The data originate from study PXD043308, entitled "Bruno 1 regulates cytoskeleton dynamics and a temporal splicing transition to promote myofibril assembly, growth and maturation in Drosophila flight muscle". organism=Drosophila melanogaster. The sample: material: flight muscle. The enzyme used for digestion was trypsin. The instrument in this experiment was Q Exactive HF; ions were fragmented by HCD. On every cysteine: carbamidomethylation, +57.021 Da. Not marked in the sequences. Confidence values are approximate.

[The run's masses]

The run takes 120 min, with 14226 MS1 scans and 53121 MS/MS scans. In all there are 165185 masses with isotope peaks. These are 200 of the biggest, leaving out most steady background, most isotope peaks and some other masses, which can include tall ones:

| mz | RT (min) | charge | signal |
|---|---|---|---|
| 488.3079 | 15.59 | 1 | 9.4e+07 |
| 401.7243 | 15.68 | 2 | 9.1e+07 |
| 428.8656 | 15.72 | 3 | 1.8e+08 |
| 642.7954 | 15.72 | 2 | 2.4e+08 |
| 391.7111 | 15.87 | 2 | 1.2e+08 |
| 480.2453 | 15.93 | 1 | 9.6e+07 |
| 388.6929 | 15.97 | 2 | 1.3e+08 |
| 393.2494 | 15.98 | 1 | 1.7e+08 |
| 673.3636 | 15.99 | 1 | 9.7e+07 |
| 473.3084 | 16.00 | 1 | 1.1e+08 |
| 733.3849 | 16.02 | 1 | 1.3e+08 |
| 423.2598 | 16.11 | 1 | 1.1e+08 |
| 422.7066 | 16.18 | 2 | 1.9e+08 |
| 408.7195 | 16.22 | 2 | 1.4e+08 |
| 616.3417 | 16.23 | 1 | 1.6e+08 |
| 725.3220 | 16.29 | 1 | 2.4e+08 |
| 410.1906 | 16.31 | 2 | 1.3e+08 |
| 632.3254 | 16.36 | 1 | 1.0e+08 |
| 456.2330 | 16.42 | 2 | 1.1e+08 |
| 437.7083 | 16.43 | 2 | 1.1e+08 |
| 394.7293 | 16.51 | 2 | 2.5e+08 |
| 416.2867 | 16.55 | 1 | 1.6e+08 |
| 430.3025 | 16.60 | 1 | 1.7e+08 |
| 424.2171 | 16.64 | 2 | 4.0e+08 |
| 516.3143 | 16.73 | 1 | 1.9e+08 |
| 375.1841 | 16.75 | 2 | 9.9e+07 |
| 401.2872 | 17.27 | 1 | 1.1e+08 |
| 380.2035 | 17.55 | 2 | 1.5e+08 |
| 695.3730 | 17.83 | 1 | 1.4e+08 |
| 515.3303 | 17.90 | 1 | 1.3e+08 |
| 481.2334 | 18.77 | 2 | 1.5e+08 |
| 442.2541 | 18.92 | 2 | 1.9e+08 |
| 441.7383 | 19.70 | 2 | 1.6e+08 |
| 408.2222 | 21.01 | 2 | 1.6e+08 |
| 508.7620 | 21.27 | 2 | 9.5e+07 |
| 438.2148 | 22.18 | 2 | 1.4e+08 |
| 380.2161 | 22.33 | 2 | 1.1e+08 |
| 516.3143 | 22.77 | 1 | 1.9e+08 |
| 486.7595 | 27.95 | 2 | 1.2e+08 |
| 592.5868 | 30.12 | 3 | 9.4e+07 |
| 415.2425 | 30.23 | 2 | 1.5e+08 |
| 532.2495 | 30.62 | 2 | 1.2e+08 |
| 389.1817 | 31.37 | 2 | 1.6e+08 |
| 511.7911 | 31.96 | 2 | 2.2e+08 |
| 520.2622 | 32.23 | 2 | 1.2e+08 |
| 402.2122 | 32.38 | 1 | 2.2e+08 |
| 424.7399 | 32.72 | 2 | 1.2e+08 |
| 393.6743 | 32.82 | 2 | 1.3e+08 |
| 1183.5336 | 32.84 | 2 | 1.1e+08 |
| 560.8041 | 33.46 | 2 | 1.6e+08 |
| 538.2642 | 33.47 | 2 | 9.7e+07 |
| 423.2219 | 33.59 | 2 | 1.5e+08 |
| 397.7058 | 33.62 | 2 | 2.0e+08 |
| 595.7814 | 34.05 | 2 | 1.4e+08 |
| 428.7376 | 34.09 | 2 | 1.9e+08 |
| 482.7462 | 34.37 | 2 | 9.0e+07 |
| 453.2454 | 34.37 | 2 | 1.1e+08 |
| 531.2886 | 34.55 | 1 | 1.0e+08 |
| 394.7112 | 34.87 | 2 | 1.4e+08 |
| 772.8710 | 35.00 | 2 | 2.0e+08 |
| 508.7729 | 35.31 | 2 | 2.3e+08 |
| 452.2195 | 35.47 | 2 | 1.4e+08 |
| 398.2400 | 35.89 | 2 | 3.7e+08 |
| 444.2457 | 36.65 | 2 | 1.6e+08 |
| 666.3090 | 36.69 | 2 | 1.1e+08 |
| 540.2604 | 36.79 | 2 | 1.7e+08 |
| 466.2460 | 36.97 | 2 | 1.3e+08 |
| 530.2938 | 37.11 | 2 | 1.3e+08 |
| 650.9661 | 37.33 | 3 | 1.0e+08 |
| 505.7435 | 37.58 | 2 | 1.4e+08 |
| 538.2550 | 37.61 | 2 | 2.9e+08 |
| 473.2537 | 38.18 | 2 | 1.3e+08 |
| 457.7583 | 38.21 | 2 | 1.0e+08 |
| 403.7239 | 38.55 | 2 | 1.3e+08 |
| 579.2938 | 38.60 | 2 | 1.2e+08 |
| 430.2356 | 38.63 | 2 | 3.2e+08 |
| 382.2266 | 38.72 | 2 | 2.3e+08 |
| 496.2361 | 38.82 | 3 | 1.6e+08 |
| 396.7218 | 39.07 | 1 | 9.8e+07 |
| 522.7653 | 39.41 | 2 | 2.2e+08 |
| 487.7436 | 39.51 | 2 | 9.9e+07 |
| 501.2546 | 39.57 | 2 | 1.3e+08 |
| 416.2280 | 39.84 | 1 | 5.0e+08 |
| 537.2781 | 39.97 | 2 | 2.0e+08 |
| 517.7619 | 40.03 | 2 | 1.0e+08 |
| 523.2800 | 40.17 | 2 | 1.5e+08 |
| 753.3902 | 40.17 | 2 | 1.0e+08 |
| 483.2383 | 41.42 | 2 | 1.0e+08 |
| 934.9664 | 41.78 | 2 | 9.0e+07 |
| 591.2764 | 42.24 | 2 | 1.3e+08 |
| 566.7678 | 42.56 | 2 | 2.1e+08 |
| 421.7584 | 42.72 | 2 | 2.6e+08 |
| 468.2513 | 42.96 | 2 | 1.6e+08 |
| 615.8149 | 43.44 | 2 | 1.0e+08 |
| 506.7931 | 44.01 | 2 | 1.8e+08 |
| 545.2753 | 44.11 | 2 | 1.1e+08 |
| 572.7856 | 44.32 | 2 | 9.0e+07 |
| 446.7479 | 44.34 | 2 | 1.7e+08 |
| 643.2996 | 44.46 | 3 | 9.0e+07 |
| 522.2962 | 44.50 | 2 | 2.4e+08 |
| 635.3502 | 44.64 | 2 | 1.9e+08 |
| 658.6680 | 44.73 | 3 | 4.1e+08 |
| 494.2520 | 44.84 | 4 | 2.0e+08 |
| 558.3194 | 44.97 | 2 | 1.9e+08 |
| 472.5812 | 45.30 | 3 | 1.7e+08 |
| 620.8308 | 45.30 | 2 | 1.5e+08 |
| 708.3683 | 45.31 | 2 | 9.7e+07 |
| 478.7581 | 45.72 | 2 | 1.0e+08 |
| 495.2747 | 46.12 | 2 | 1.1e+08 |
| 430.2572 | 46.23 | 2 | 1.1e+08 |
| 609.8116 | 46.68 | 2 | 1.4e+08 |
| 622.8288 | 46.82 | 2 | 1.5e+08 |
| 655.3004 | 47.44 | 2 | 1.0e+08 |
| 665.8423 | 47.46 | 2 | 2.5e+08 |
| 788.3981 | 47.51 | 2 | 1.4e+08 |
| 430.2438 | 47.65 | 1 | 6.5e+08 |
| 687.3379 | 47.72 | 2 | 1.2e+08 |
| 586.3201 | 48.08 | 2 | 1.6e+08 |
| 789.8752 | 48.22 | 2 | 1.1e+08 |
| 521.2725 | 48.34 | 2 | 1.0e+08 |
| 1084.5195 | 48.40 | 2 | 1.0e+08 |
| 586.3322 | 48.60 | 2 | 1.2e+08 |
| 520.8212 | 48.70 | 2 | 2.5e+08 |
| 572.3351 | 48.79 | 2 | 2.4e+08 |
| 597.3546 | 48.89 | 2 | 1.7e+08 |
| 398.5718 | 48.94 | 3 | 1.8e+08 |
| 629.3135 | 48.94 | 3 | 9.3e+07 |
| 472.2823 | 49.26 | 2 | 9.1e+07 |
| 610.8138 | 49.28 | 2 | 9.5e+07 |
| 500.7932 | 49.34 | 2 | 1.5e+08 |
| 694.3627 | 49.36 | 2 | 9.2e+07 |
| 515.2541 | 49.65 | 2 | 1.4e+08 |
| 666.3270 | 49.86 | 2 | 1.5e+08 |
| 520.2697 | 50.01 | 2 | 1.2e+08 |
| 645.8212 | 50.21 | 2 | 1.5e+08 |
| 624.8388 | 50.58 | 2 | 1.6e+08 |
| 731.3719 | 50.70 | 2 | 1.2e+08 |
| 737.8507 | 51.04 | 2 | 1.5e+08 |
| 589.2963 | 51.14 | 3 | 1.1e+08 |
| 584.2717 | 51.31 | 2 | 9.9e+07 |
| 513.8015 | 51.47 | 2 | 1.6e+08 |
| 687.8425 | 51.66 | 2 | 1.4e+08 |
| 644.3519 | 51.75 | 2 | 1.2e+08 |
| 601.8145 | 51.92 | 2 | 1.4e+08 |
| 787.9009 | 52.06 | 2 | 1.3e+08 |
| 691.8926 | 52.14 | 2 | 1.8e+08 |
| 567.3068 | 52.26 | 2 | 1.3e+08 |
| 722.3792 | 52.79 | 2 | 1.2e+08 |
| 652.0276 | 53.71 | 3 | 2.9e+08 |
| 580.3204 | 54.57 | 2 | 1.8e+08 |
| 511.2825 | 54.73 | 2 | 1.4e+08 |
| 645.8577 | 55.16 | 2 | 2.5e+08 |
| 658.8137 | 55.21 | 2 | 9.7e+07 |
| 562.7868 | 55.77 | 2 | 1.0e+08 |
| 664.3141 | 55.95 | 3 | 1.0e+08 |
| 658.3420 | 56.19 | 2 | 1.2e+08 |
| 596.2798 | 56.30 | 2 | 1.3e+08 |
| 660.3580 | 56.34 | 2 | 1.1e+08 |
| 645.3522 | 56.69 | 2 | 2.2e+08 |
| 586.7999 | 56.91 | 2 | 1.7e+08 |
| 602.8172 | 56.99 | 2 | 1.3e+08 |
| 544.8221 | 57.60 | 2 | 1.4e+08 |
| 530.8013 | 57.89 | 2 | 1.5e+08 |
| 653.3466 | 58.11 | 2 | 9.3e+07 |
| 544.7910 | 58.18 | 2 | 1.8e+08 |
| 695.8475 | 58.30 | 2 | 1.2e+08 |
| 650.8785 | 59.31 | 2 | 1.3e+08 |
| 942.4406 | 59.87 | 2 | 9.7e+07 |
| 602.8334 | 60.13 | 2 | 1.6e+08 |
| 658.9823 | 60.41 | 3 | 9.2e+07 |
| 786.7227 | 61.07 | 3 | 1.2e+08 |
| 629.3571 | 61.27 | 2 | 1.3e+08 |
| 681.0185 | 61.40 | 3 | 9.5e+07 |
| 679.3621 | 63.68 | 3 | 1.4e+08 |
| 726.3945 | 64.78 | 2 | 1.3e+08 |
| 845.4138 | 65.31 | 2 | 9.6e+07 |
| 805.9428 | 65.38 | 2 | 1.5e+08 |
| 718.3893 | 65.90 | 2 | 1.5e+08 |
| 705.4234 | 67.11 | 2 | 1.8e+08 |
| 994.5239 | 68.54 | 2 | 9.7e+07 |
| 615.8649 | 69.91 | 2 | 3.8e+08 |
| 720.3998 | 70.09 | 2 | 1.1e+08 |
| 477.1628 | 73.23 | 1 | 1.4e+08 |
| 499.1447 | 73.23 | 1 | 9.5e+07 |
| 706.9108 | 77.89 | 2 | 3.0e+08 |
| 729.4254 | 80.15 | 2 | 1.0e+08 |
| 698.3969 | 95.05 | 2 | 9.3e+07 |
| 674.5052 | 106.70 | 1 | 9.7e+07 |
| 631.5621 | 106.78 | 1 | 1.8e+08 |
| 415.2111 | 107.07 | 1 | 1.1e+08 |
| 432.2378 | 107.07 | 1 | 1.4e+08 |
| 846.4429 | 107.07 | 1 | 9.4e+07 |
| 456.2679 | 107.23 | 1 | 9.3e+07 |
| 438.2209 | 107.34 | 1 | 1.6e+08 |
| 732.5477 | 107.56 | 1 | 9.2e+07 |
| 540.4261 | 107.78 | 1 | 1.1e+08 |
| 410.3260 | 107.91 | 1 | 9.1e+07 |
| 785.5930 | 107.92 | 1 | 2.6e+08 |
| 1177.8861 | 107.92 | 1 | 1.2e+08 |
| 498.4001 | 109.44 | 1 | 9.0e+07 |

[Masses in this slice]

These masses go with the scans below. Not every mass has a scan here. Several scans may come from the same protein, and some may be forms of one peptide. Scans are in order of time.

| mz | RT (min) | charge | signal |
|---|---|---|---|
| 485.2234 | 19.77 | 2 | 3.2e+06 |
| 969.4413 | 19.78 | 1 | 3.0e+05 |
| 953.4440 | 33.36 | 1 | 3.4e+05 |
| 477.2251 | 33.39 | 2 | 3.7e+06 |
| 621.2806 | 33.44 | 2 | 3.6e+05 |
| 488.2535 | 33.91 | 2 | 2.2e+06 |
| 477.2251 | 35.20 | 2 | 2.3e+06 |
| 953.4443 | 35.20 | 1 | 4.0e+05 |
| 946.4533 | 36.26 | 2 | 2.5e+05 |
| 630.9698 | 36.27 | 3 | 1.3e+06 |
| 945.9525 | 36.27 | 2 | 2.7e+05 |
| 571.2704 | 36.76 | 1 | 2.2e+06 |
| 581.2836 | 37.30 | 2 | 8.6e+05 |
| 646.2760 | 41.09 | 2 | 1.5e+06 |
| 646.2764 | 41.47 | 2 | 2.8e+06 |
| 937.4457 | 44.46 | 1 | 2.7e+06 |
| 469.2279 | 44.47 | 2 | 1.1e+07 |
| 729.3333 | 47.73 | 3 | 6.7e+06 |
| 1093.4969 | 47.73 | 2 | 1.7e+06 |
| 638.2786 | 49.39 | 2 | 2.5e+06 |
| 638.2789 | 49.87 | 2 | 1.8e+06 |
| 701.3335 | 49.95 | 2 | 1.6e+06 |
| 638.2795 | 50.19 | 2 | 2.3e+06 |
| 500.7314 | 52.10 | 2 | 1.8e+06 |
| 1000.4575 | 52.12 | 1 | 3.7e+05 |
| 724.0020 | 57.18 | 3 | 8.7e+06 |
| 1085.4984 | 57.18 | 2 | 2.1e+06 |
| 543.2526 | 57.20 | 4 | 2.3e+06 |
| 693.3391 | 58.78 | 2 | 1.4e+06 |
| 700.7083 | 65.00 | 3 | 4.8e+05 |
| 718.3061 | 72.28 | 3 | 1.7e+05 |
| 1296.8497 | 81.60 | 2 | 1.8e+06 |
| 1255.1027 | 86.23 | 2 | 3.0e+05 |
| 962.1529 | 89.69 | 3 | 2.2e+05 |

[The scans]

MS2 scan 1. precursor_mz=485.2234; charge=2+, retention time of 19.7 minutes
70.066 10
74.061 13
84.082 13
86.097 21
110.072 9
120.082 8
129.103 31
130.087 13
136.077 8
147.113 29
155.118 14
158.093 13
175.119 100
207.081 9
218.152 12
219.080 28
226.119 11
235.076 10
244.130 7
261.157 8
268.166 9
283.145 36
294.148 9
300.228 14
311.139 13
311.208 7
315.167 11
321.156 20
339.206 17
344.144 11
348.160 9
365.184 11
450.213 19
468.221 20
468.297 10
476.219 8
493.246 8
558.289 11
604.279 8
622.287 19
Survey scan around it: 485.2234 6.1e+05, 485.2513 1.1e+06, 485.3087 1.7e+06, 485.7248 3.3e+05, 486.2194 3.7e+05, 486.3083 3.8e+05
Fragment matches:
m/z 147.11: y1
m/z 294.15: y2
m/z 365.18: y3
m/z 493.25: y4
m/z 622.29: y5
m/z 235.08: b2
m/z 348.16: b3
m/z 129.10: y1-H2O
m/z 130.09: y1-NH3
m/z 558.29: y5-CH4SO
m/z 604.28: y5-H2O
m/z 207.08: a2
m/z 476.22: prec-H2O 2+
m/z 84.08: K-NH3 immonium
m/z 86.10: L/I immonium
Possible sequences:
#1 M(+15.99)SIEQAM(+15.99)K [high]
Protein: Fat body protein 2 (Fbp2, P54398)

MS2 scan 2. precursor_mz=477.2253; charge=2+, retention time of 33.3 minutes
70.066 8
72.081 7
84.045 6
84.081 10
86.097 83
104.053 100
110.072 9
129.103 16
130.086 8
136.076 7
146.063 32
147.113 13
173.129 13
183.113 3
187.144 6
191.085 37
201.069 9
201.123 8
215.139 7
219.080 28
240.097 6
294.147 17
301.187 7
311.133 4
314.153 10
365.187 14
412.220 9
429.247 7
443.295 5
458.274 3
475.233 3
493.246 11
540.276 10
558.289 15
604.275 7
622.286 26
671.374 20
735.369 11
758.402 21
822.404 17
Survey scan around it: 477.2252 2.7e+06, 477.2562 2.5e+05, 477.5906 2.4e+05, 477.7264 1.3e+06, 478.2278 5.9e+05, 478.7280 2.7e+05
Compared with scan 1, this peptide measures about 16.00 Da lighter. The peaks in common include that scan's y1, y2, y3, y4 and y5. Moved by the same mass: scan 1's b2 to 219.08.
Fragment matches:
m/z 147.11: y1
m/z 294.15: y2
m/z 365.19: y3
m/z 493.25: y4
m/z 622.29: y5
m/z 735.37: y6
m/z 822.40: y7
m/z 219.08: b2
m/z 129.10: y1-H2O
m/z 130.09: y1-NH3
m/z 301.19: y3-CH4SO
m/z 429.25: y4-CH4SO
m/z 475.23: y4-H2O
m/z 558.29: y5-CH4SO
m/z 604.28: y5-H2O
m/z 671.37: y6-CH4SO
m/z 758.40: y7-CH4SO
m/z 201.07: b2-H2O
m/z 314.15: b3-H2O
m/z 191.09: a2
m/z 173.13: int(SI-CO)
m/z 183.11: int(SI-H2O)
m/z 201.12: int(SI)
m/z 84.05: E-H2O immonium
m/z 84.08: K-NH3 immonium
m/z 86.10: L/I immonium
m/z 104.05: M immonium
Possible sequences:
#1 MSIEQAM(+15.99)K [high]
Protein: Fat body protein 2 (Fbp2, P54398)

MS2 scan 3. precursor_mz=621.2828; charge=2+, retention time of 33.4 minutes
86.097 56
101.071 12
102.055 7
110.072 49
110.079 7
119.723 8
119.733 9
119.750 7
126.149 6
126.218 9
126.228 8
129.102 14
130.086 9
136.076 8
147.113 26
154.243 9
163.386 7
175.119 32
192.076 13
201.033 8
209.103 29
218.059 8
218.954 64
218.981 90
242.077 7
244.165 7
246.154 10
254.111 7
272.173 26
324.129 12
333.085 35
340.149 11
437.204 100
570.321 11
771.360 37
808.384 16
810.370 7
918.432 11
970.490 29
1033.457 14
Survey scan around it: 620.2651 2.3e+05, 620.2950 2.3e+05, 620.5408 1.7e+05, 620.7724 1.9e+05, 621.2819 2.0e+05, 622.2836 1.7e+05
Fragment matches:
m/z 175.12: y1
m/z 272.17: y2
m/z 771.36: y7
m/z 918.43: y8
m/z 1033.46: y9
m/z 209.10: b2
m/z 324.13: b3
m/z 340.15: b6-H2O 2+
m/z 102.06: E immonium
m/z 110.07: H immonium
Possible sequences:
#1 AHDFPEGSEPR [high]
Protein: Ubiquitin thioesterase otubain-like (CG4968, Q9VL00)

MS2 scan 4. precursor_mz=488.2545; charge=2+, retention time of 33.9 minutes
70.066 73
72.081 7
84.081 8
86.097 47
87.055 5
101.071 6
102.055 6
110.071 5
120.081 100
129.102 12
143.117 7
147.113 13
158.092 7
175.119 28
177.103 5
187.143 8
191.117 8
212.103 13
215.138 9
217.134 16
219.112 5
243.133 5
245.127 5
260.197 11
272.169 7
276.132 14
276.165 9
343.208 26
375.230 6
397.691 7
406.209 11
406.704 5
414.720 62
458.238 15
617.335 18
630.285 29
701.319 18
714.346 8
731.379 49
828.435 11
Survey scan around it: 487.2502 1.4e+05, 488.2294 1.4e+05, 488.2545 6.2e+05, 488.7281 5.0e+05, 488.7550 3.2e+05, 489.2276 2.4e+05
Fragment matches:
m/z 175.12: y1
m/z 276.17: y2
m/z 375.23: y3
m/z 617.34: y5
m/z 731.38: y6
m/z 828.44: y7
m/z 414.72: y7 2+
m/z 245.13: b2
m/z 158.09: y1-NH3
m/z 714.35: y6-NH3
m/z 406.21: y7-NH3 2+
m/z 217.13: a2
m/z 212.10: int(PN)
m/z 70.07: P immonium
m/z 72.08: V immonium
m/z 87.06: N immonium
m/z 101.07: Q immonium
m/z 120.08: F immonium
Possible sequences:
#1 FPNQNVTR [high]
Protein: Cytochrome c oxidase subunit 6B1 (CG14235-RA, C1C592)

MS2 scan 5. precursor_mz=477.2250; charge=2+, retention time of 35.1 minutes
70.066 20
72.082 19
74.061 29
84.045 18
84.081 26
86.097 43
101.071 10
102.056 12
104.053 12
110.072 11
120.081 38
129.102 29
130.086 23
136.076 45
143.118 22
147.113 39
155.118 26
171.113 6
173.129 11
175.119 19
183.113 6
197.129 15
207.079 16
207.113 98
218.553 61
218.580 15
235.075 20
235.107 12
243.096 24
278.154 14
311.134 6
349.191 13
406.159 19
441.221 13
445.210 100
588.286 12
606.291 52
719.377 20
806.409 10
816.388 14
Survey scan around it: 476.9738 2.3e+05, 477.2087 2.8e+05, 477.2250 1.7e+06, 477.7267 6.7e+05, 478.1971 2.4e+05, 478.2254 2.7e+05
Compared with scan 1, this peptide measures about 16.00 Da lighter. The peaks in common include scan 1's b2 and y1. Shifted by that mass: scan 1's y2 to 278.15, y3 to 349.19, y5 to 606.29.
Fragment matches:
m/z 147.11: y1
m/z 278.15: y2
m/z 349.19: y3
m/z 606.29: y5
m/z 719.38: y6
m/z 806.41: y7
m/z 235.08: b2
m/z 129.10: y1-H2O
m/z 130.09: y1-NH3
m/z 588.29: y5-H2O
m/z 207.08: a2
m/z 84.05: E-H2O immonium
m/z 84.08: K-NH3 immonium
m/z 86.10: L/I immonium
m/z 101.07: Q immonium
m/z 102.06: E immonium
m/z 104.05: M immonium
Possible sequences:
#1 M(+15.99)SIEQAMK [high]
Protein: Fat body protein 2 (Fbp2, P54398)

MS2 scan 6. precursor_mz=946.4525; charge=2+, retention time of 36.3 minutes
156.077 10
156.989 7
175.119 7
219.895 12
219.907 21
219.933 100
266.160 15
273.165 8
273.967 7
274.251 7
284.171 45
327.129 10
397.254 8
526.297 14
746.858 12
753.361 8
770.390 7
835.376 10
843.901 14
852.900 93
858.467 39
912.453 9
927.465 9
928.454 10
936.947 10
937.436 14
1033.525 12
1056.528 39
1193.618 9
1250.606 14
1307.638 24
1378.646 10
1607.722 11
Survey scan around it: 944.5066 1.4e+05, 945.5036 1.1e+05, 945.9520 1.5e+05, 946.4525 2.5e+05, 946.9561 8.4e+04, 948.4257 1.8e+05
Fragment matches:
m/z 284.17: y2
m/z 397.25: y3
m/z 526.30: y4
m/z 1056.53: y9
m/z 1250.61: y11
m/z 1307.64: y12
m/z 746.86: y14 2+
m/z 852.90: y16 2+
m/z 1607.72: b16
m/z 266.16: y2-H2O
m/z 936.95: prec-H2O 2+
m/z 937.44: prec-NH3 2+
m/z 327.13: int(PDN)
Possible sequences:
#1 VSPDNAGGHSTVQDELHK via the M+1 peak [high]
Protein: Ubiquitin thioesterase otubain-like (CG4968, Q9VL00)

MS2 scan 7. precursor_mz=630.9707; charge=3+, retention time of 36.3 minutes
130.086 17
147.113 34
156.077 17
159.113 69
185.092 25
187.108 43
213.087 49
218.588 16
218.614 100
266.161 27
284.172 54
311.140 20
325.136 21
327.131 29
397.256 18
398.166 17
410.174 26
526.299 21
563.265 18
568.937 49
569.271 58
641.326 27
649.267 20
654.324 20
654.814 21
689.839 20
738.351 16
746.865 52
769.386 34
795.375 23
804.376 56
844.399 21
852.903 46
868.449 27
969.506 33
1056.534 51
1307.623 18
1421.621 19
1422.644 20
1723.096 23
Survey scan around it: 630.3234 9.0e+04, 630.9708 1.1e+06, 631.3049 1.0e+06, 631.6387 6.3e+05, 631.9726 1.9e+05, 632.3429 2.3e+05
Fragment matches:
m/z 147.11: y1
m/z 284.17: y2
m/z 397.26: y3
m/z 526.30: y4
m/z 641.33: y5
m/z 769.39: y6
m/z 868.45: y7
m/z 969.51: y8
m/z 1056.53: y9
m/z 1307.62: y12
m/z 654.32: y12 2+
m/z 689.84: y13 2+
m/z 746.87: y14 2+
m/z 852.90: y16 2+
m/z 568.94: y16 3+
m/z 187.11: b2
m/z 804.38: b16 2+
m/z 130.09: y1-NH3
m/z 266.16: y2-H2O
m/z 738.35: y14-NH3 2+
m/z 844.40: y16-NH3 2+
m/z 795.38: b16-H2O 2+
m/z 159.11: a2
m/z 185.09: int(SP)
m/z 213.09: int(PD)
m/z 327.13: int(PDN)
m/z 398.17: int(PDNA)
m/z 569.27: y16 3+ isotope
Possible sequences:
#1 VSPDNAGGHSTVQDELHK [high]
Protein: Ubiquitin thioesterase otubain-like (CG4968, Q9VL00)

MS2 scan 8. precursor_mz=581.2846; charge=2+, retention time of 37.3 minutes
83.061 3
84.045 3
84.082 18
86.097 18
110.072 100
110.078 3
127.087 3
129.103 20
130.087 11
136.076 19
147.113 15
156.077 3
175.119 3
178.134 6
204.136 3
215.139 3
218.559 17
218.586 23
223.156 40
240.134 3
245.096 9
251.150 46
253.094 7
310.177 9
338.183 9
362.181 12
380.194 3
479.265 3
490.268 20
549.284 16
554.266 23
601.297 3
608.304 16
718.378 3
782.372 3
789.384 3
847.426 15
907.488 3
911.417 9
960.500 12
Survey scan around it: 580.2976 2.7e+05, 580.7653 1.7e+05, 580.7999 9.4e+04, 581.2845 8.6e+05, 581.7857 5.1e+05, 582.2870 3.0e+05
Fragment matches:
m/z 147.11: y1
m/z 310.18: y2
m/z 554.27: y4
m/z 782.37: y6
m/z 911.42: y7
m/z 251.15: b2
m/z 380.19: b3
m/z 479.27: b4
m/z 240.13: b4 2+
m/z 608.30: b5
m/z 129.10: y1-H2O
m/z 130.09: y1-NH3
m/z 490.27: y4-CH4SO
m/z 718.38: y6-CH4SO
m/z 960.50: y8-CH4SO
m/z 362.18: b3-H2O
m/z 223.16: a2
m/z 549.28: prec-CH4SO 2+
m/z 245.10: int(PM(+15.99))
m/z 84.05: E-H2O immonium
m/z 84.08: K-NH3 immonium
m/z 86.10: L/I immonium
m/z 110.07: H immonium
m/z 136.08: Y immonium
Possible sequences:
#1 HLEVEPM(+15.99)YK [high]
Protein: Ubiquitin thioesterase otubain-like (CG4968, Q9VL00)

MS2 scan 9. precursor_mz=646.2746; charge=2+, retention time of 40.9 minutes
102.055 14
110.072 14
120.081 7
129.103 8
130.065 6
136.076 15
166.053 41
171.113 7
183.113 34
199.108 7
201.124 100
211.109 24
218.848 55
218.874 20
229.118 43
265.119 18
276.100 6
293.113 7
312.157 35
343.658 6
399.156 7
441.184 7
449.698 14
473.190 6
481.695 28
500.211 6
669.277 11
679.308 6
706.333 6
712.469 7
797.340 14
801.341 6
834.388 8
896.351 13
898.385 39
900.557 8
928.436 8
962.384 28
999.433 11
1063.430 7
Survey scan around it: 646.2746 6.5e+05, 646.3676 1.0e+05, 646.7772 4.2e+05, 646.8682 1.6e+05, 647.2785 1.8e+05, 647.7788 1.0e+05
Fragment matches:
m/z 166.05: y1
m/z 962.38: y7
m/z 481.70: y7 2+
m/z 1063.43: y8
m/z 229.12: b2
m/z 276.10: y2-H2O
m/z 898.39: y7-CH4SO
m/z 449.70: y7-CH4SO 2+
m/z 999.43: y8-CH4SO
m/z 211.11: b2-H2O
m/z 312.16: b3-H2O
m/z 102.06: a1
m/z 201.12: a2
m/z 171.11: int(TP-CO)
m/z 199.11: int(TP)
m/z 669.28: int(PTM(+15.99)HW)
m/z 797.34: int(PTM(+15.99)HWQ)
m/z 110.07: H immonium
Possible sequences:
#1 EVTPTM(+15.99)HWQM(+15.99) [fairly high]
Protein: Fat body protein 2 (Fbp2, P54398)

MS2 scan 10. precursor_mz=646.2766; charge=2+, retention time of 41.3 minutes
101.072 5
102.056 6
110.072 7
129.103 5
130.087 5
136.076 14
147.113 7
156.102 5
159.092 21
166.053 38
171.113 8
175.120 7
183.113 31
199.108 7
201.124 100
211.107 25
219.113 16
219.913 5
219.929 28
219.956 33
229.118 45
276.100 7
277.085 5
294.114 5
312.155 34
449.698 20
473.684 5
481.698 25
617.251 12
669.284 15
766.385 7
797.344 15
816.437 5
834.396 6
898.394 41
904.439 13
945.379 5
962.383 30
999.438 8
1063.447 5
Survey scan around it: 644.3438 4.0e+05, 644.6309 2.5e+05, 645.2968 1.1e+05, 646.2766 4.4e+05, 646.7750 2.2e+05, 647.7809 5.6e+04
Same precursor as scan 9 and at about the same time. Recurring here: scan 9's b2, y1, y7, y7 2+ and y8.
Fragment matches:
m/z 166.05: y1
m/z 294.11: y2
m/z 617.25: y4
m/z 962.38: y7
m/z 481.70: y7 2+
m/z 1063.45: y8
m/z 229.12: b2
m/z 276.10: y2-H2O
m/z 277.09: y2-NH3
m/z 898.39: y7-CH4SO
m/z 449.70: y7-CH4SO 2+
m/z 999.44: y8-CH4SO
m/z 211.11: b2-H2O
m/z 312.16: b3-H2O
m/z 102.06: a1
m/z 201.12: a2
m/z 171.11: int(TP-CO)
m/z 199.11: int(TP)
m/z 669.28: int(PTM(+15.99)HW)
m/z 797.34: int(PTM(+15.99)HWQ)
m/z 101.07: Q immonium
m/z 110.07: H immonium
m/z 159.09: W immonium
Possible sequences:
#1 EVTPTM(+15.99)HWQM(+15.99) [high]
Protein: Fat body protein 2 (Fbp2, P54398)

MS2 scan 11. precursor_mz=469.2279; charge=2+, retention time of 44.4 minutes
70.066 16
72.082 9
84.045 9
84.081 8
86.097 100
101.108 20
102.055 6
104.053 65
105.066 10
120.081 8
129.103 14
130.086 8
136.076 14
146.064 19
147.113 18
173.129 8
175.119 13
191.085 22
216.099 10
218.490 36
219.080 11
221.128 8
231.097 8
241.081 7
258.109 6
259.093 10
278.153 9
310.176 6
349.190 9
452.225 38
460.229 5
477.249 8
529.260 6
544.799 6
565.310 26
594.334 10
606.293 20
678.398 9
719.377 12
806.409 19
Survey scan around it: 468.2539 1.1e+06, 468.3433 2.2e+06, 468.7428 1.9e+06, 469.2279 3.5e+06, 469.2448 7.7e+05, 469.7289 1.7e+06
Relative to scan 5, the neutral mass is about 15.99 Da lighter. Recurring here: scan 5's y1, y2, y3, y5, y6 and y7. Shifted by that mass: scan 5's b2 to 219.08.
Fragment matches:
m/z 147.11: y1
m/z 278.15: y2
m/z 349.19: y3
m/z 477.25: y4
m/z 606.29: y5
m/z 719.38: y6
m/z 806.41: y7
m/z 219.08: b2
m/z 129.10: y1-H2O
m/z 130.09: y1-NH3
m/z 191.09: a2
m/z 258.11: int(EQ)
m/z 84.05: E-H2O immonium
m/z 84.08: K-NH3 immonium
m/z 86.10: L/I immonium
m/z 101.11: K immonium
m/z 102.06: E immonium
m/z 104.05: M immonium
Possible sequences:
#1 MSIEQAMK [high]
Protein: Fat body protein 2 (Fbp2, P54398)

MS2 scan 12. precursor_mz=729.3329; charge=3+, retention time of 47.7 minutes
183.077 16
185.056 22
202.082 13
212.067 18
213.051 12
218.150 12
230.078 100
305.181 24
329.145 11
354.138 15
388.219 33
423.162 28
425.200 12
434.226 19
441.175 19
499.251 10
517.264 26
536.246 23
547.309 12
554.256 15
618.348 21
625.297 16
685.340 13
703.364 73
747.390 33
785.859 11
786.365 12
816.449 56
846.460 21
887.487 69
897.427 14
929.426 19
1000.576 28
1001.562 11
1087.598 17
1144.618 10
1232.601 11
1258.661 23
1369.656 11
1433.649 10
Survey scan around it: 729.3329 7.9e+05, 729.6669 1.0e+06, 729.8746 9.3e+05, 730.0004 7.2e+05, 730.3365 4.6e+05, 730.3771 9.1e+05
Fragment matches:
m/z 218.15: y2
m/z 305.18: y3
m/z 434.23: y4
m/z 547.31: y5
m/z 618.35: y6
m/z 747.39: y7
m/z 846.46: y8
m/z 1433.65: y13
m/z 785.86: y14 2+
m/z 929.43: y16 2+
m/z 230.08: b2
m/z 329.15: b3
m/z 1232.60: y12-CH4SO
m/z 1369.66: y13-CH4SO
m/z 897.43: y16-CH4SO 2+
m/z 212.07: b2-H2O
m/z 213.05: b2-NH3
m/z 202.08: a2
m/z 354.14: int(HSE)
m/z 441.18: int(HSES)
m/z 786.37: y14 2+ isotope
Possible sequences:
#1 DNVTWHHSESM(+15.99)VEAIESAK [high]
Protein: Fat body protein 2 (Fbp2, P54398)
Probably co-isolated: EAGGGSLAISVEGPSK/2 at m/z 729.88, with y4 388.22, y5 517.26, y7 703.36, y8 816.45, y9 887.49, y11 1087.60, y12 1144.62, y14 1258.66

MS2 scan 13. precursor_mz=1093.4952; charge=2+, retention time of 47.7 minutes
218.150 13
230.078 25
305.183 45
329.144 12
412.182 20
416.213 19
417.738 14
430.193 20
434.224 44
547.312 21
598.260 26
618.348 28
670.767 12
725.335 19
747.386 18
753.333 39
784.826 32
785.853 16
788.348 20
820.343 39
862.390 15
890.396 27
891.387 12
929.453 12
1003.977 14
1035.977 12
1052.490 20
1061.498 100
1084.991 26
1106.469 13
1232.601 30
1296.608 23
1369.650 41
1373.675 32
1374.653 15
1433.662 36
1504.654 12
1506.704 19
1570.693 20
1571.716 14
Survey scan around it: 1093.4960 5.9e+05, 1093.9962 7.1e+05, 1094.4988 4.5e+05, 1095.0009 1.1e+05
Same neutral mass as scan 12, in a different charge state and at about the same time. Recurring here: scan 12's y2, y3, y4, y5, y6, y7, y13 and y14 2+.
Fragment matches:
m/z 218.15: y2
m/z 305.18: y3
m/z 434.22: y4
m/z 547.31: y5
m/z 618.35: y6
m/z 747.39: y7
m/z 1296.61: y12
m/z 1433.66: y13
m/z 1570.69: y14
m/z 785.85: y14 2+
m/z 1035.98: y18 2+
m/z 230.08: b2
m/z 329.14: b3
m/z 430.19: b4
m/z 753.33: b6
m/z 890.40: b7
m/z 1106.47: b9
m/z 670.77: b11 2+
m/z 784.83: b13 2+
m/z 820.34: b14 2+
m/z 416.21: y4-H2O
m/z 1232.60: y12-CH4SO
m/z 1003.98: y18-CH4SO 2+
m/z 412.18: b4-H2O
m/z 598.26: b5-H2O
m/z 1504.65: b13-CH4SO
m/z 725.34: a6
m/z 862.39: a7
m/z 1061.50: prec-CH4SO 2+
m/z 1084.99: prec-NH3 2+
Possible sequences:
#1 DNVTWHHSESM(+15.99)VEAIESAK [high]
Protein: Fat body protein 2 (Fbp2, P54398)

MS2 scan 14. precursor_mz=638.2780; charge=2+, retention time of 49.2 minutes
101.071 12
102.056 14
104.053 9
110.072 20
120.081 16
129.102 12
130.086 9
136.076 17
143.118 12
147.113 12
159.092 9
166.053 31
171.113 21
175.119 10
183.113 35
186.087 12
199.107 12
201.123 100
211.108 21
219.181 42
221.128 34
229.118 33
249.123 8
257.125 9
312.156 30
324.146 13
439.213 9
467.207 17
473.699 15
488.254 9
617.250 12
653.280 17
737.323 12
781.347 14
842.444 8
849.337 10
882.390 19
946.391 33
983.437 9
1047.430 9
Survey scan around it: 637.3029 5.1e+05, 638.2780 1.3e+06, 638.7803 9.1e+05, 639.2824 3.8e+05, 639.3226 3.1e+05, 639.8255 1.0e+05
Compared with scan 9, this peptide measures about 15.99 Da lighter. Recurring here: scan 9's b2 and y1. Shifted by that mass, divided by the ion's charge: that scan's y7 to 946.39, y7 2+ to 473.70, y8 to 1047.43.
Fragment matches:
m/z 166.05: y1
m/z 617.25: y4
m/z 849.34: y6
m/z 946.39: y7
m/z 473.70: y7 2+
m/z 1047.43: y8
m/z 229.12: b2
m/z 882.39: y7-CH4SO
m/z 983.44: y8-CH4SO
m/z 211.11: b2-H2O
m/z 312.16: b3-H2O
m/z 102.06: a1
m/z 201.12: a2
m/z 171.11: int(TP-CO)
m/z 199.11: int(TP)
m/z 324.15: int(HW)
m/z 467.21: int(PTMH)
m/z 781.35: int(PTMHWQ)
m/z 101.07: Q immonium
m/z 104.05: M immonium
m/z 110.07: H immonium
m/z 159.09: W immonium
Possible sequences:
#1 EVTPTMHWQM(+15.99) [high]
Protein: Fat body protein 2 (Fbp2, P54398)

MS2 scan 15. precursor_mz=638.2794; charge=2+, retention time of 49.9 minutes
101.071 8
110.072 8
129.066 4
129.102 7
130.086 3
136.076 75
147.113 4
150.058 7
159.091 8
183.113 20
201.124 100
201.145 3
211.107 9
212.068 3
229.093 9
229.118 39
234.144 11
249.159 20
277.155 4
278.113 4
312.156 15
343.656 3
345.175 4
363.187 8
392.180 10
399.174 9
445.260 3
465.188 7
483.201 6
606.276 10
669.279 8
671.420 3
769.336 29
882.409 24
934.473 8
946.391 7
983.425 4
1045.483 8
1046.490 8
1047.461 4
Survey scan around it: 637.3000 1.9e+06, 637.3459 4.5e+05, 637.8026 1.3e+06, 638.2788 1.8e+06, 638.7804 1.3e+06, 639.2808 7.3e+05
Relative to scan 9, this peptide measures about 15.99 Da lighter. The peaks in common include scan 9's b2. Shifted by that mass: that scan's y1 to 150.06, y7 to 946.39.
Fragment matches:
m/z 150.06: y1
m/z 278.11: y2
m/z 946.39: y7
m/z 229.12: b2
m/z 465.19: y7-NH3 2+
m/z 211.11: b2-H2O
m/z 312.16: b3-H2O
m/z 201.12: a2
m/z 483.20: int(PTM(+15.99)H)
m/z 669.28: int(PTM(+15.99)HW)
m/z 101.07: Q immonium
m/z 110.07: H immonium
m/z 159.09: W immonium
Possible sequences:
#1 EVTPTM(+15.99)HWQM [fairly high]
Protein: Fat body protein 2 (Fbp2, P54398)
Probably co-isolated: DLYLYNEESK/2 at m/z 637.30, with y1 147.11, y2 234.14, y3 363.19, b3 392.18, y5 606.28, y6 769.34, y8 1045.48

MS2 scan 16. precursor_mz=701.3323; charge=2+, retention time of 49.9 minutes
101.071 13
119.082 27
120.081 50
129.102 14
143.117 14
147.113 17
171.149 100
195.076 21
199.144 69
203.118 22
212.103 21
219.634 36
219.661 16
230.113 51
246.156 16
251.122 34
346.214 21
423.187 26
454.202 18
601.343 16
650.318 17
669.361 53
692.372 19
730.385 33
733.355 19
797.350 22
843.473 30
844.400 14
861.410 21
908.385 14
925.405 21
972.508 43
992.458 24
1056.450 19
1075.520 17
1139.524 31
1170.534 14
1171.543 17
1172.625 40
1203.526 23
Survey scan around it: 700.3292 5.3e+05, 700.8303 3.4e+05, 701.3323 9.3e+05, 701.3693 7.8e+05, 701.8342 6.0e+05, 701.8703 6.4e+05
Fragment matches:
m/z 147.11: y1
m/z 423.19: y3
m/z 650.32: y5
m/z 797.35: y6
m/z 925.41: y7
m/z 1056.45: y8
m/z 1203.53: y9
m/z 199.14: b2
m/z 346.21: b3
m/z 129.10: y1-H2O
m/z 733.36: y6-CH4SO
m/z 861.41: y7-CH4SO
m/z 908.39: y7-NH3
m/z 454.20: y7-H2O 2+
m/z 992.46: y8-CH4SO
m/z 1139.52: y9-CH4SO
m/z 171.15: a2
m/z 101.07: Q immonium
m/z 120.08: F immonium
Possible sequences:
#1 VVFMQM(+15.99)NLM(+15.99)EK [high]
Protein: Fat body protein 2 (Fbp2, P54398)
Probably co-isolated: QTSIEIEQLNAR/2 at m/z 701.37, with b2 230.11, y2 246.16, y5 601.34, y6 730.39, y8 972.51, y10 1172.63

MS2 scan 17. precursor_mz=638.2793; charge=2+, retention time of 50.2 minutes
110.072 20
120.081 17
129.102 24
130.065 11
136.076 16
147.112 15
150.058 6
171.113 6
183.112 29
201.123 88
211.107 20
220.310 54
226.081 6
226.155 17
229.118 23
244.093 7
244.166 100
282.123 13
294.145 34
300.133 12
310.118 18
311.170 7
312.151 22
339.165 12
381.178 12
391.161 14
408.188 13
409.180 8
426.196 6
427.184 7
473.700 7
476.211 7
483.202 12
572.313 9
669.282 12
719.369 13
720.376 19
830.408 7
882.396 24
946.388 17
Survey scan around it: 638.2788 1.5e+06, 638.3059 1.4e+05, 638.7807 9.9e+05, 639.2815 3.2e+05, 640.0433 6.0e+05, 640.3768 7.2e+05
The same precursor as scan 15 and at about the same time. The peaks in common include scan 15's b2, y1 and y7.
Fragment matches:
m/z 150.06: y1
m/z 946.39: y7
m/z 473.70: y7 2+
m/z 229.12: b2
m/z 882.40: y7-CH4SO
m/z 211.11: b2-H2O
m/z 312.15: b3-H2O
m/z 201.12: a2
m/z 483.20: int(PTM(+15.99)H)
m/z 669.28: int(PTM(+15.99)HW)
m/z 110.07: H immonium
Possible sequences:
#1 EVTPTM(+15.99)HWQM [fairly high]
Protein: Fat body protein 2 (Fbp2, P54398)

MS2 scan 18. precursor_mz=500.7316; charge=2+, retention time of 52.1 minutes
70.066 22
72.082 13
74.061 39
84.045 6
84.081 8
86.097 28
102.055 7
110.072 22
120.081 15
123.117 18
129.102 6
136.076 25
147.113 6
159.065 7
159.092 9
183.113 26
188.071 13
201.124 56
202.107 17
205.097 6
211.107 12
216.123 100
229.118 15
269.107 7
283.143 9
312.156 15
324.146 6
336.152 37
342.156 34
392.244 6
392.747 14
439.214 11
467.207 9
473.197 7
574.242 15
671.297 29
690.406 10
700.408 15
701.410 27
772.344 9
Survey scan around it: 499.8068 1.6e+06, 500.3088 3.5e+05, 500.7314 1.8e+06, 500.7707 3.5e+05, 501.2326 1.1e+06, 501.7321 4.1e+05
Against scan 14, this peptide measures about 275.09 Da lighter. The peaks in common include scan 14's b2. Moved by the same mass, divided by the ion's charge: that scan's y4 to 342.16 (y2 here), y6 to 574.24 (y4 here), y7 to 671.30 (y5 here), y7 2+ to 336.15 (y5 2+ here), y8 to 772.34 (y6 here).
Fragment matches:
m/z 205.10: y1
m/z 342.16: y2
m/z 473.20: y3
m/z 574.24: y4
m/z 671.30: y5
m/z 336.15: y5 2+
m/z 772.34: y6
m/z 229.12: b2
m/z 324.15: y2-H2O
m/z 211.11: b2-H2O
m/z 312.16: b3-H2O
m/z 102.06: a1
m/z 201.12: a2
m/z 269.11: int(MH)
m/z 467.21: int(PTMH)
m/z 70.07: P immonium
m/z 72.08: V immonium
m/z 74.06: T immonium
m/z 84.05: E-H2O immonium
m/z 110.07: H immonium
m/z 159.09: W immonium
Possible sequences:
#1 EVTPTMHW [high]
Protein: Fat body protein 2 (Fbp2, P54398)

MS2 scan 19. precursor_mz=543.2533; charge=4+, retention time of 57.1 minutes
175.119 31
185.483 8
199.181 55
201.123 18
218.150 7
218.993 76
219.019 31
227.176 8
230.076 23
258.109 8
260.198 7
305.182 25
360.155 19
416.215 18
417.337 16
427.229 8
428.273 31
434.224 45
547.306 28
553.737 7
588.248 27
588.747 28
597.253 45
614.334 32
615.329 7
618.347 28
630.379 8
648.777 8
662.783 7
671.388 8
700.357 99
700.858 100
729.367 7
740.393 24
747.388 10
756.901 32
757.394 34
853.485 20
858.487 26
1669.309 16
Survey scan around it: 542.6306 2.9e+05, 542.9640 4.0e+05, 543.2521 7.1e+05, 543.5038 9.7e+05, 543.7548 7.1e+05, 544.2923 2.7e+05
Relative to scan 13, this peptide measures about 15.99 Da lighter. The peaks in common include scan 13's b2, y2, y3, y4, y5, y6 and y7.
Fragment matches:
m/z 218.15: y2
m/z 305.18: y3
m/z 434.22: y4
m/z 547.31: y5
m/z 618.35: y6
m/z 747.39: y7
m/z 230.08: b2
m/z 553.74: b9 2+
m/z 597.25: b10 2+
m/z 201.12: y2-NH3
m/z 416.22: y4-H2O
m/z 588.25: b10-H2O 2+
m/z 588.75: b10-H2O 2+ isotope
Possible sequences:
#1 DNVTWHHSESMVEAIESAK [high]
Protein: Fat body protein 2 (Fbp2, P54398)

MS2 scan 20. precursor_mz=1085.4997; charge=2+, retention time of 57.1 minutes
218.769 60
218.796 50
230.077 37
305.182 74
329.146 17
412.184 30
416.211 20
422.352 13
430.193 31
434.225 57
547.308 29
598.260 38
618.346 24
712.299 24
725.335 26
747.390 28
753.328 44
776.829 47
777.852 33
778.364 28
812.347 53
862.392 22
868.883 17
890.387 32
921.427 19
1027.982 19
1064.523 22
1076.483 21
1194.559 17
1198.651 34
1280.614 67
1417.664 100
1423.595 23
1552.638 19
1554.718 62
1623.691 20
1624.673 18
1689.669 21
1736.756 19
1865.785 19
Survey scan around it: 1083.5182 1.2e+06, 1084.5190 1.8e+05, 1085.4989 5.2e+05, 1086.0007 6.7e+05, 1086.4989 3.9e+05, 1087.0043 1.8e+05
Same neutral mass as scan 19, in a different charge state and at about the same time. Shared peaks include that scan's b2, y3, y4, y5, y6 and y7.
Fragment matches:
m/z 305.18: y3
m/z 434.23: y4
m/z 547.31: y5
m/z 618.35: y6
m/z 747.39: y7
m/z 1064.52: y10
m/z 1280.61: y12
m/z 1417.66: y13
m/z 1554.72: y14
m/z 777.85: y14 2+
m/z 921.43: y16 2+
m/z 1027.98: y18 2+
m/z 230.08: b2
m/z 329.15: b3
m/z 430.19: b4
m/z 753.33: b6
m/z 890.39: b7
m/z 1423.60: b12
m/z 712.30: b12 2+
m/z 1552.64: b13
m/z 776.83: b13 2+
m/z 1623.69: b14
m/z 812.35: b14 2+
m/z 1736.76: b15
m/z 868.88: b15 2+
m/z 1865.79: b16
m/z 416.21: y4-H2O
m/z 862.39: y15-NH3 2+
m/z 412.18: b4-H2O
m/z 598.26: b5-H2O
m/z 725.34: a6
m/z 1076.48: prec-H2O 2+
Possible sequences:
#1 DNVTWHHSESMVEAIESAK [high]
Protein: Fat body protein 2 (Fbp2, P54398)

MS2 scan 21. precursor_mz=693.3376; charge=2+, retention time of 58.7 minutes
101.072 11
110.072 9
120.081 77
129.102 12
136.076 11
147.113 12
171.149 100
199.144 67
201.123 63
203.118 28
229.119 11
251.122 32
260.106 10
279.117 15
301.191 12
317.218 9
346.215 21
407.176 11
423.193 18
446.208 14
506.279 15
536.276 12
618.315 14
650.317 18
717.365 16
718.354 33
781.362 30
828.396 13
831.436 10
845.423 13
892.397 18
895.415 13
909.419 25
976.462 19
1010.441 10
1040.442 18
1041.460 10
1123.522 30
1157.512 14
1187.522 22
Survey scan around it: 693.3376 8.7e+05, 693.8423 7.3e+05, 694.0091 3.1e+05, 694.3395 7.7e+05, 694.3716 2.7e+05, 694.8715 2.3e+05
Relative to scan 16, this peptide measures about 15.99 Da lighter. Shared peaks include scan 16's b2, b3, y1, y3 and y5. Shifted by that mass: scan 16's y6 to 781.36, y7 to 909.42, y8 to 1040.44, y9 to 1187.52.
Fragment matches:
m/z 147.11: y1
m/z 423.19: y3
m/z 536.28: y4
m/z 650.32: y5
m/z 781.36: y6
m/z 909.42: y7
m/z 1040.44: y8
m/z 1187.52: y9
m/z 199.14: b2
m/z 346.22: b3
m/z 129.10: y1-H2O
m/z 717.37: y6-CH4SO
m/z 845.42: y7-CH4SO
m/z 892.40: y7-NH3
m/z 446.21: y7-H2O 2+
m/z 976.46: y8-CH4SO
m/z 1123.52: y9-CH4SO
m/z 718.35: b6-H2O
m/z 171.15: a2
m/z 251.12: int(FM-CO)
m/z 260.11: int(MQ)
m/z 279.12: int(FM)
m/z 407.18: int(FMQ)
m/z 101.07: Q immonium
m/z 120.08: F immonium
Possible sequences:
#1 VVFMQMNLM(+15.99)EK [high]
Protein: Fat body protein 2 (Fbp2, P54398)

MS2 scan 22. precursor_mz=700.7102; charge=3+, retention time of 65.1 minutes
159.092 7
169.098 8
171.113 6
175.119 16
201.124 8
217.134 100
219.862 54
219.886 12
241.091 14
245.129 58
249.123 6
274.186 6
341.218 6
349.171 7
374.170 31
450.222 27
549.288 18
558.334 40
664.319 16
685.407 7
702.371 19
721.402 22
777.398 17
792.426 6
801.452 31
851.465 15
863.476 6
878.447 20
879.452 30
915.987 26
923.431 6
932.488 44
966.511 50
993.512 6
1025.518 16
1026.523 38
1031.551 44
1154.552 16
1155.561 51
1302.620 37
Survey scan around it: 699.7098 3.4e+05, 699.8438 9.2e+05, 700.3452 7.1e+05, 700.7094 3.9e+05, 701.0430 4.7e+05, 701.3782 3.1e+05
Fragment matches:
m/z 175.12: y1
m/z 558.33: y6
m/z 721.40: y7
m/z 792.43: y8
m/z 863.48: y9
m/z 851.47: y16 2+
m/z 915.99: y17 2+
m/z 966.51: y18 2+
m/z 169.10: b2
Possible sequences:
#1 APTETIRPEIEAAYGALAAR [fairly high]
Protein: GH28654p (CG8654-RA, Q7K3M6)

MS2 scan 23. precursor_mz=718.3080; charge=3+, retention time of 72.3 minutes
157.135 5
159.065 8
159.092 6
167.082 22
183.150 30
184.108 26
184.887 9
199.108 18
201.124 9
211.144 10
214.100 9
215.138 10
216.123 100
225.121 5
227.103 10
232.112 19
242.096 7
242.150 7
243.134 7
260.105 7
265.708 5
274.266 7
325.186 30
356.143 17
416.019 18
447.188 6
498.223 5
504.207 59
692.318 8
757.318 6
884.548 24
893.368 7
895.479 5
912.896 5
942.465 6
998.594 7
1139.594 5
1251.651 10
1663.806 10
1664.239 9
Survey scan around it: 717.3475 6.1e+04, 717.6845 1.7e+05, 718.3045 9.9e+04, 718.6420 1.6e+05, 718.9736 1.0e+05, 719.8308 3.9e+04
Fragment matches:
m/z 893.37: y7
m/z 447.19: y7 2+
m/z 260.11: b2
m/z 757.32: b7
m/z 242.10: b2-H2O
m/z 232.11: a2
Possible sequences:
#1 QMPEEAAMQMIHAMEM(+15.99)MK [very low]
#2 QMPEEAAMQMIHAM(+15.99)EMMK [very low]
#3 QMPEEAAMQMIHAMEMM(+15.99)K [very low]
These differ only in where the modification sits.
Protein: Fat body protein 2 (Fbp2, P54398), if the peptide is right

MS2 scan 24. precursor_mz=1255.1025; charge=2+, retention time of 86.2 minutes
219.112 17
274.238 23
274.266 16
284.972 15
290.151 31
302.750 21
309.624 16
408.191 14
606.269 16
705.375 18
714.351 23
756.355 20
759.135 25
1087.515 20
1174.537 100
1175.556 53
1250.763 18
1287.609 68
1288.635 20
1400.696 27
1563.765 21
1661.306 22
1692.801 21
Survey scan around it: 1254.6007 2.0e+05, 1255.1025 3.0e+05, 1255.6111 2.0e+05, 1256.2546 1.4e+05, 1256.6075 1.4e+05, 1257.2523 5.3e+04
Fragment matches:
m/z 714.35: y5
m/z 1087.52: y9
m/z 1174.54: y10
m/z 1287.61: y11
m/z 1400.70: y12
m/z 1563.77: y13
m/z 1692.80: y14
m/z 219.11: b2
m/z 290.15: b3
Possible sequences:
#1 AFAYSYLEYLISNTSAYQEFK via the M+1 peak [fairly high]
Protein: Ubiquitin thioesterase otubain-like (CG4968, Q9VL00)

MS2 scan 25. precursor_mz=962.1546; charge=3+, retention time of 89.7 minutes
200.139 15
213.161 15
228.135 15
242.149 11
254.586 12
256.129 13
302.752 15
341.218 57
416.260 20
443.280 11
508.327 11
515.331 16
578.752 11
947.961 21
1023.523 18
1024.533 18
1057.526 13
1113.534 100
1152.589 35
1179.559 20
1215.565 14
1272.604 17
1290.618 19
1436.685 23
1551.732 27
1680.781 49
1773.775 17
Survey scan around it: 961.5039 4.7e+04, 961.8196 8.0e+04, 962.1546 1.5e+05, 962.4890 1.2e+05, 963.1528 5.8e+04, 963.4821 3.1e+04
Fragment matches:
m/z 416.26: y3
m/z 515.33: y4
m/z 1023.52: y8
m/z 1152.59: y9
m/z 1436.69: y11
m/z 1551.73: y12
m/z 1680.78: y13
m/z 947.96: y15 2+
m/z 1113.53: y18 2+
m/z 1215.57: y20 2+
m/z 213.16: b2
m/z 341.22: b3
m/z 1272.60: y10-NH3
m/z 200.14: int(VQ-CO)
m/z 228.14: int(VQ)
m/z 242.15: int(QL)
m/z 1024.53: y8 isotope
Possible sequences:
#1 LVQLGFPSFTLEDFHETFMEVIQR via the M+1 peak [high]
Protein: Ubiquitin thioesterase otubain-like (CG4968, Q9VL00)

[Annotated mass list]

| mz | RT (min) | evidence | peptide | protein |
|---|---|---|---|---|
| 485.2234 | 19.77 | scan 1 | M(+15.99)SIEQAM(+15.99)K | Fbp2 |
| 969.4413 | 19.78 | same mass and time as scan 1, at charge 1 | M(+15.99)SIEQAM(+15.99)K | Fbp2 |
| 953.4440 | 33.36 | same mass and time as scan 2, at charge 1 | MSIEQAM(+15.99)K | Fbp2 |
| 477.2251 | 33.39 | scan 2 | MSIEQAM(+15.99)K | Fbp2 |
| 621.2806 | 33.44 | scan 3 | AHDFPEGSEPR | CG4968 |
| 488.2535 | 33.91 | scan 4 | FPNQNVTR | Cytochrome c oxidase subunit 6B1 (C1C592) |
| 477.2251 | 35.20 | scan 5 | M(+15.99)SIEQAMK | Fbp2 |
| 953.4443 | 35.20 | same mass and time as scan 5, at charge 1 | M(+15.99)SIEQAMK | Fbp2 |
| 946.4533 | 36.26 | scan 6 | VSPDNAGGHSTVQDELHK via the M+1 peak | CG4968 |
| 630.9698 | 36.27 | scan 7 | VSPDNAGGHSTVQDELHK | CG4968 |
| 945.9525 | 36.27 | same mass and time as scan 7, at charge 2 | VSPDNAGGHSTVQDELHK | CG4968 |
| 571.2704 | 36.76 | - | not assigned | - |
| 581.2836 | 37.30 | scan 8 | HLEVEPM(+15.99)YK | CG4968 |
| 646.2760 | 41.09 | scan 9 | EVTPTM(+15.99)HWQM(+15.99) | Fbp2 |
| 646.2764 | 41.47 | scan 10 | EVTPTM(+15.99)HWQM(+15.99) | Fbp2 |
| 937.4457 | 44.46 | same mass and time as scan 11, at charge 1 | MSIEQAMK | Fbp2 |
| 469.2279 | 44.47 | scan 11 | MSIEQAMK | Fbp2 |
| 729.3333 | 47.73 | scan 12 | DNVTWHHSESM(+15.99)VEAIESAK | Fbp2 |
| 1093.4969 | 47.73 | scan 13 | DNVTWHHSESM(+15.99)VEAIESAK | Fbp2 |
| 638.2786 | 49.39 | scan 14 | EVTPTMHWQM(+15.99) | Fbp2 |
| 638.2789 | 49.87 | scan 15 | EVTPTM(+15.99)HWQM | Fbp2 |
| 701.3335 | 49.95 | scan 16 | VVFMQM(+15.99)NLM(+15.99)EK | Fbp2 |
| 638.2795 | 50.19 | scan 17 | EVTPTM(+15.99)HWQM | Fbp2 |
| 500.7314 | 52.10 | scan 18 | EVTPTMHW | Fbp2 |
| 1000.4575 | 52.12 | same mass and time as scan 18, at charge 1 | EVTPTMHW | Fbp2 |
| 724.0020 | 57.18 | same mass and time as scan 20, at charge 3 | DNVTWHHSESMVEAIESAK | Fbp2 |
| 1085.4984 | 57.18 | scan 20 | DNVTWHHSESMVEAIESAK | Fbp2 |
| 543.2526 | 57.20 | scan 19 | DNVTWHHSESMVEAIESAK | Fbp2 |
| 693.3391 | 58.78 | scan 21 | VVFMQMNLM(+15.99)EK | Fbp2 |
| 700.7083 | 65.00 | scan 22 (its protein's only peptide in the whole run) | APTETIRPEIEAAYGALAAR | GH28654p (Q7K3M6) (rests on one peptide) |
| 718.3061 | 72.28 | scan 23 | QMPEEAAMQMIHAMEM(+15.99)MK (only a guess) | Fbp2, if the peptide is right |
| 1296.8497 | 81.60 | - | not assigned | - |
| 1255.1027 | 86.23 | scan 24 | AFAYSYLEYLISNTSAYQEFK via the M+1 peak | CG4968 |
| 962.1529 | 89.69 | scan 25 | LVQLGFPSFTLEDFHETFMEVIQR via the M+1 peak | CG4968 |

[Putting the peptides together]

- Scans 1, 2, 5, 9, 10, 11, 12, 13, 14, 15, 16, 17, 18, 19, 20 and 21: 5 peptides of Fat body protein 2 (Fbp2, P54398). These scans cover residues 58-76, 196-214 and 247-256 of its 256 residues. Scan 23 may belong here too.
- Scans 3, 6, 7, 8, 24 and 25: 5 peptides of Ubiquitin thioesterase otubain-like (CG4968, Q9VL00). These scans cover residues 79-99, 109-150, 195-203 and 236-246 of its 262 residues.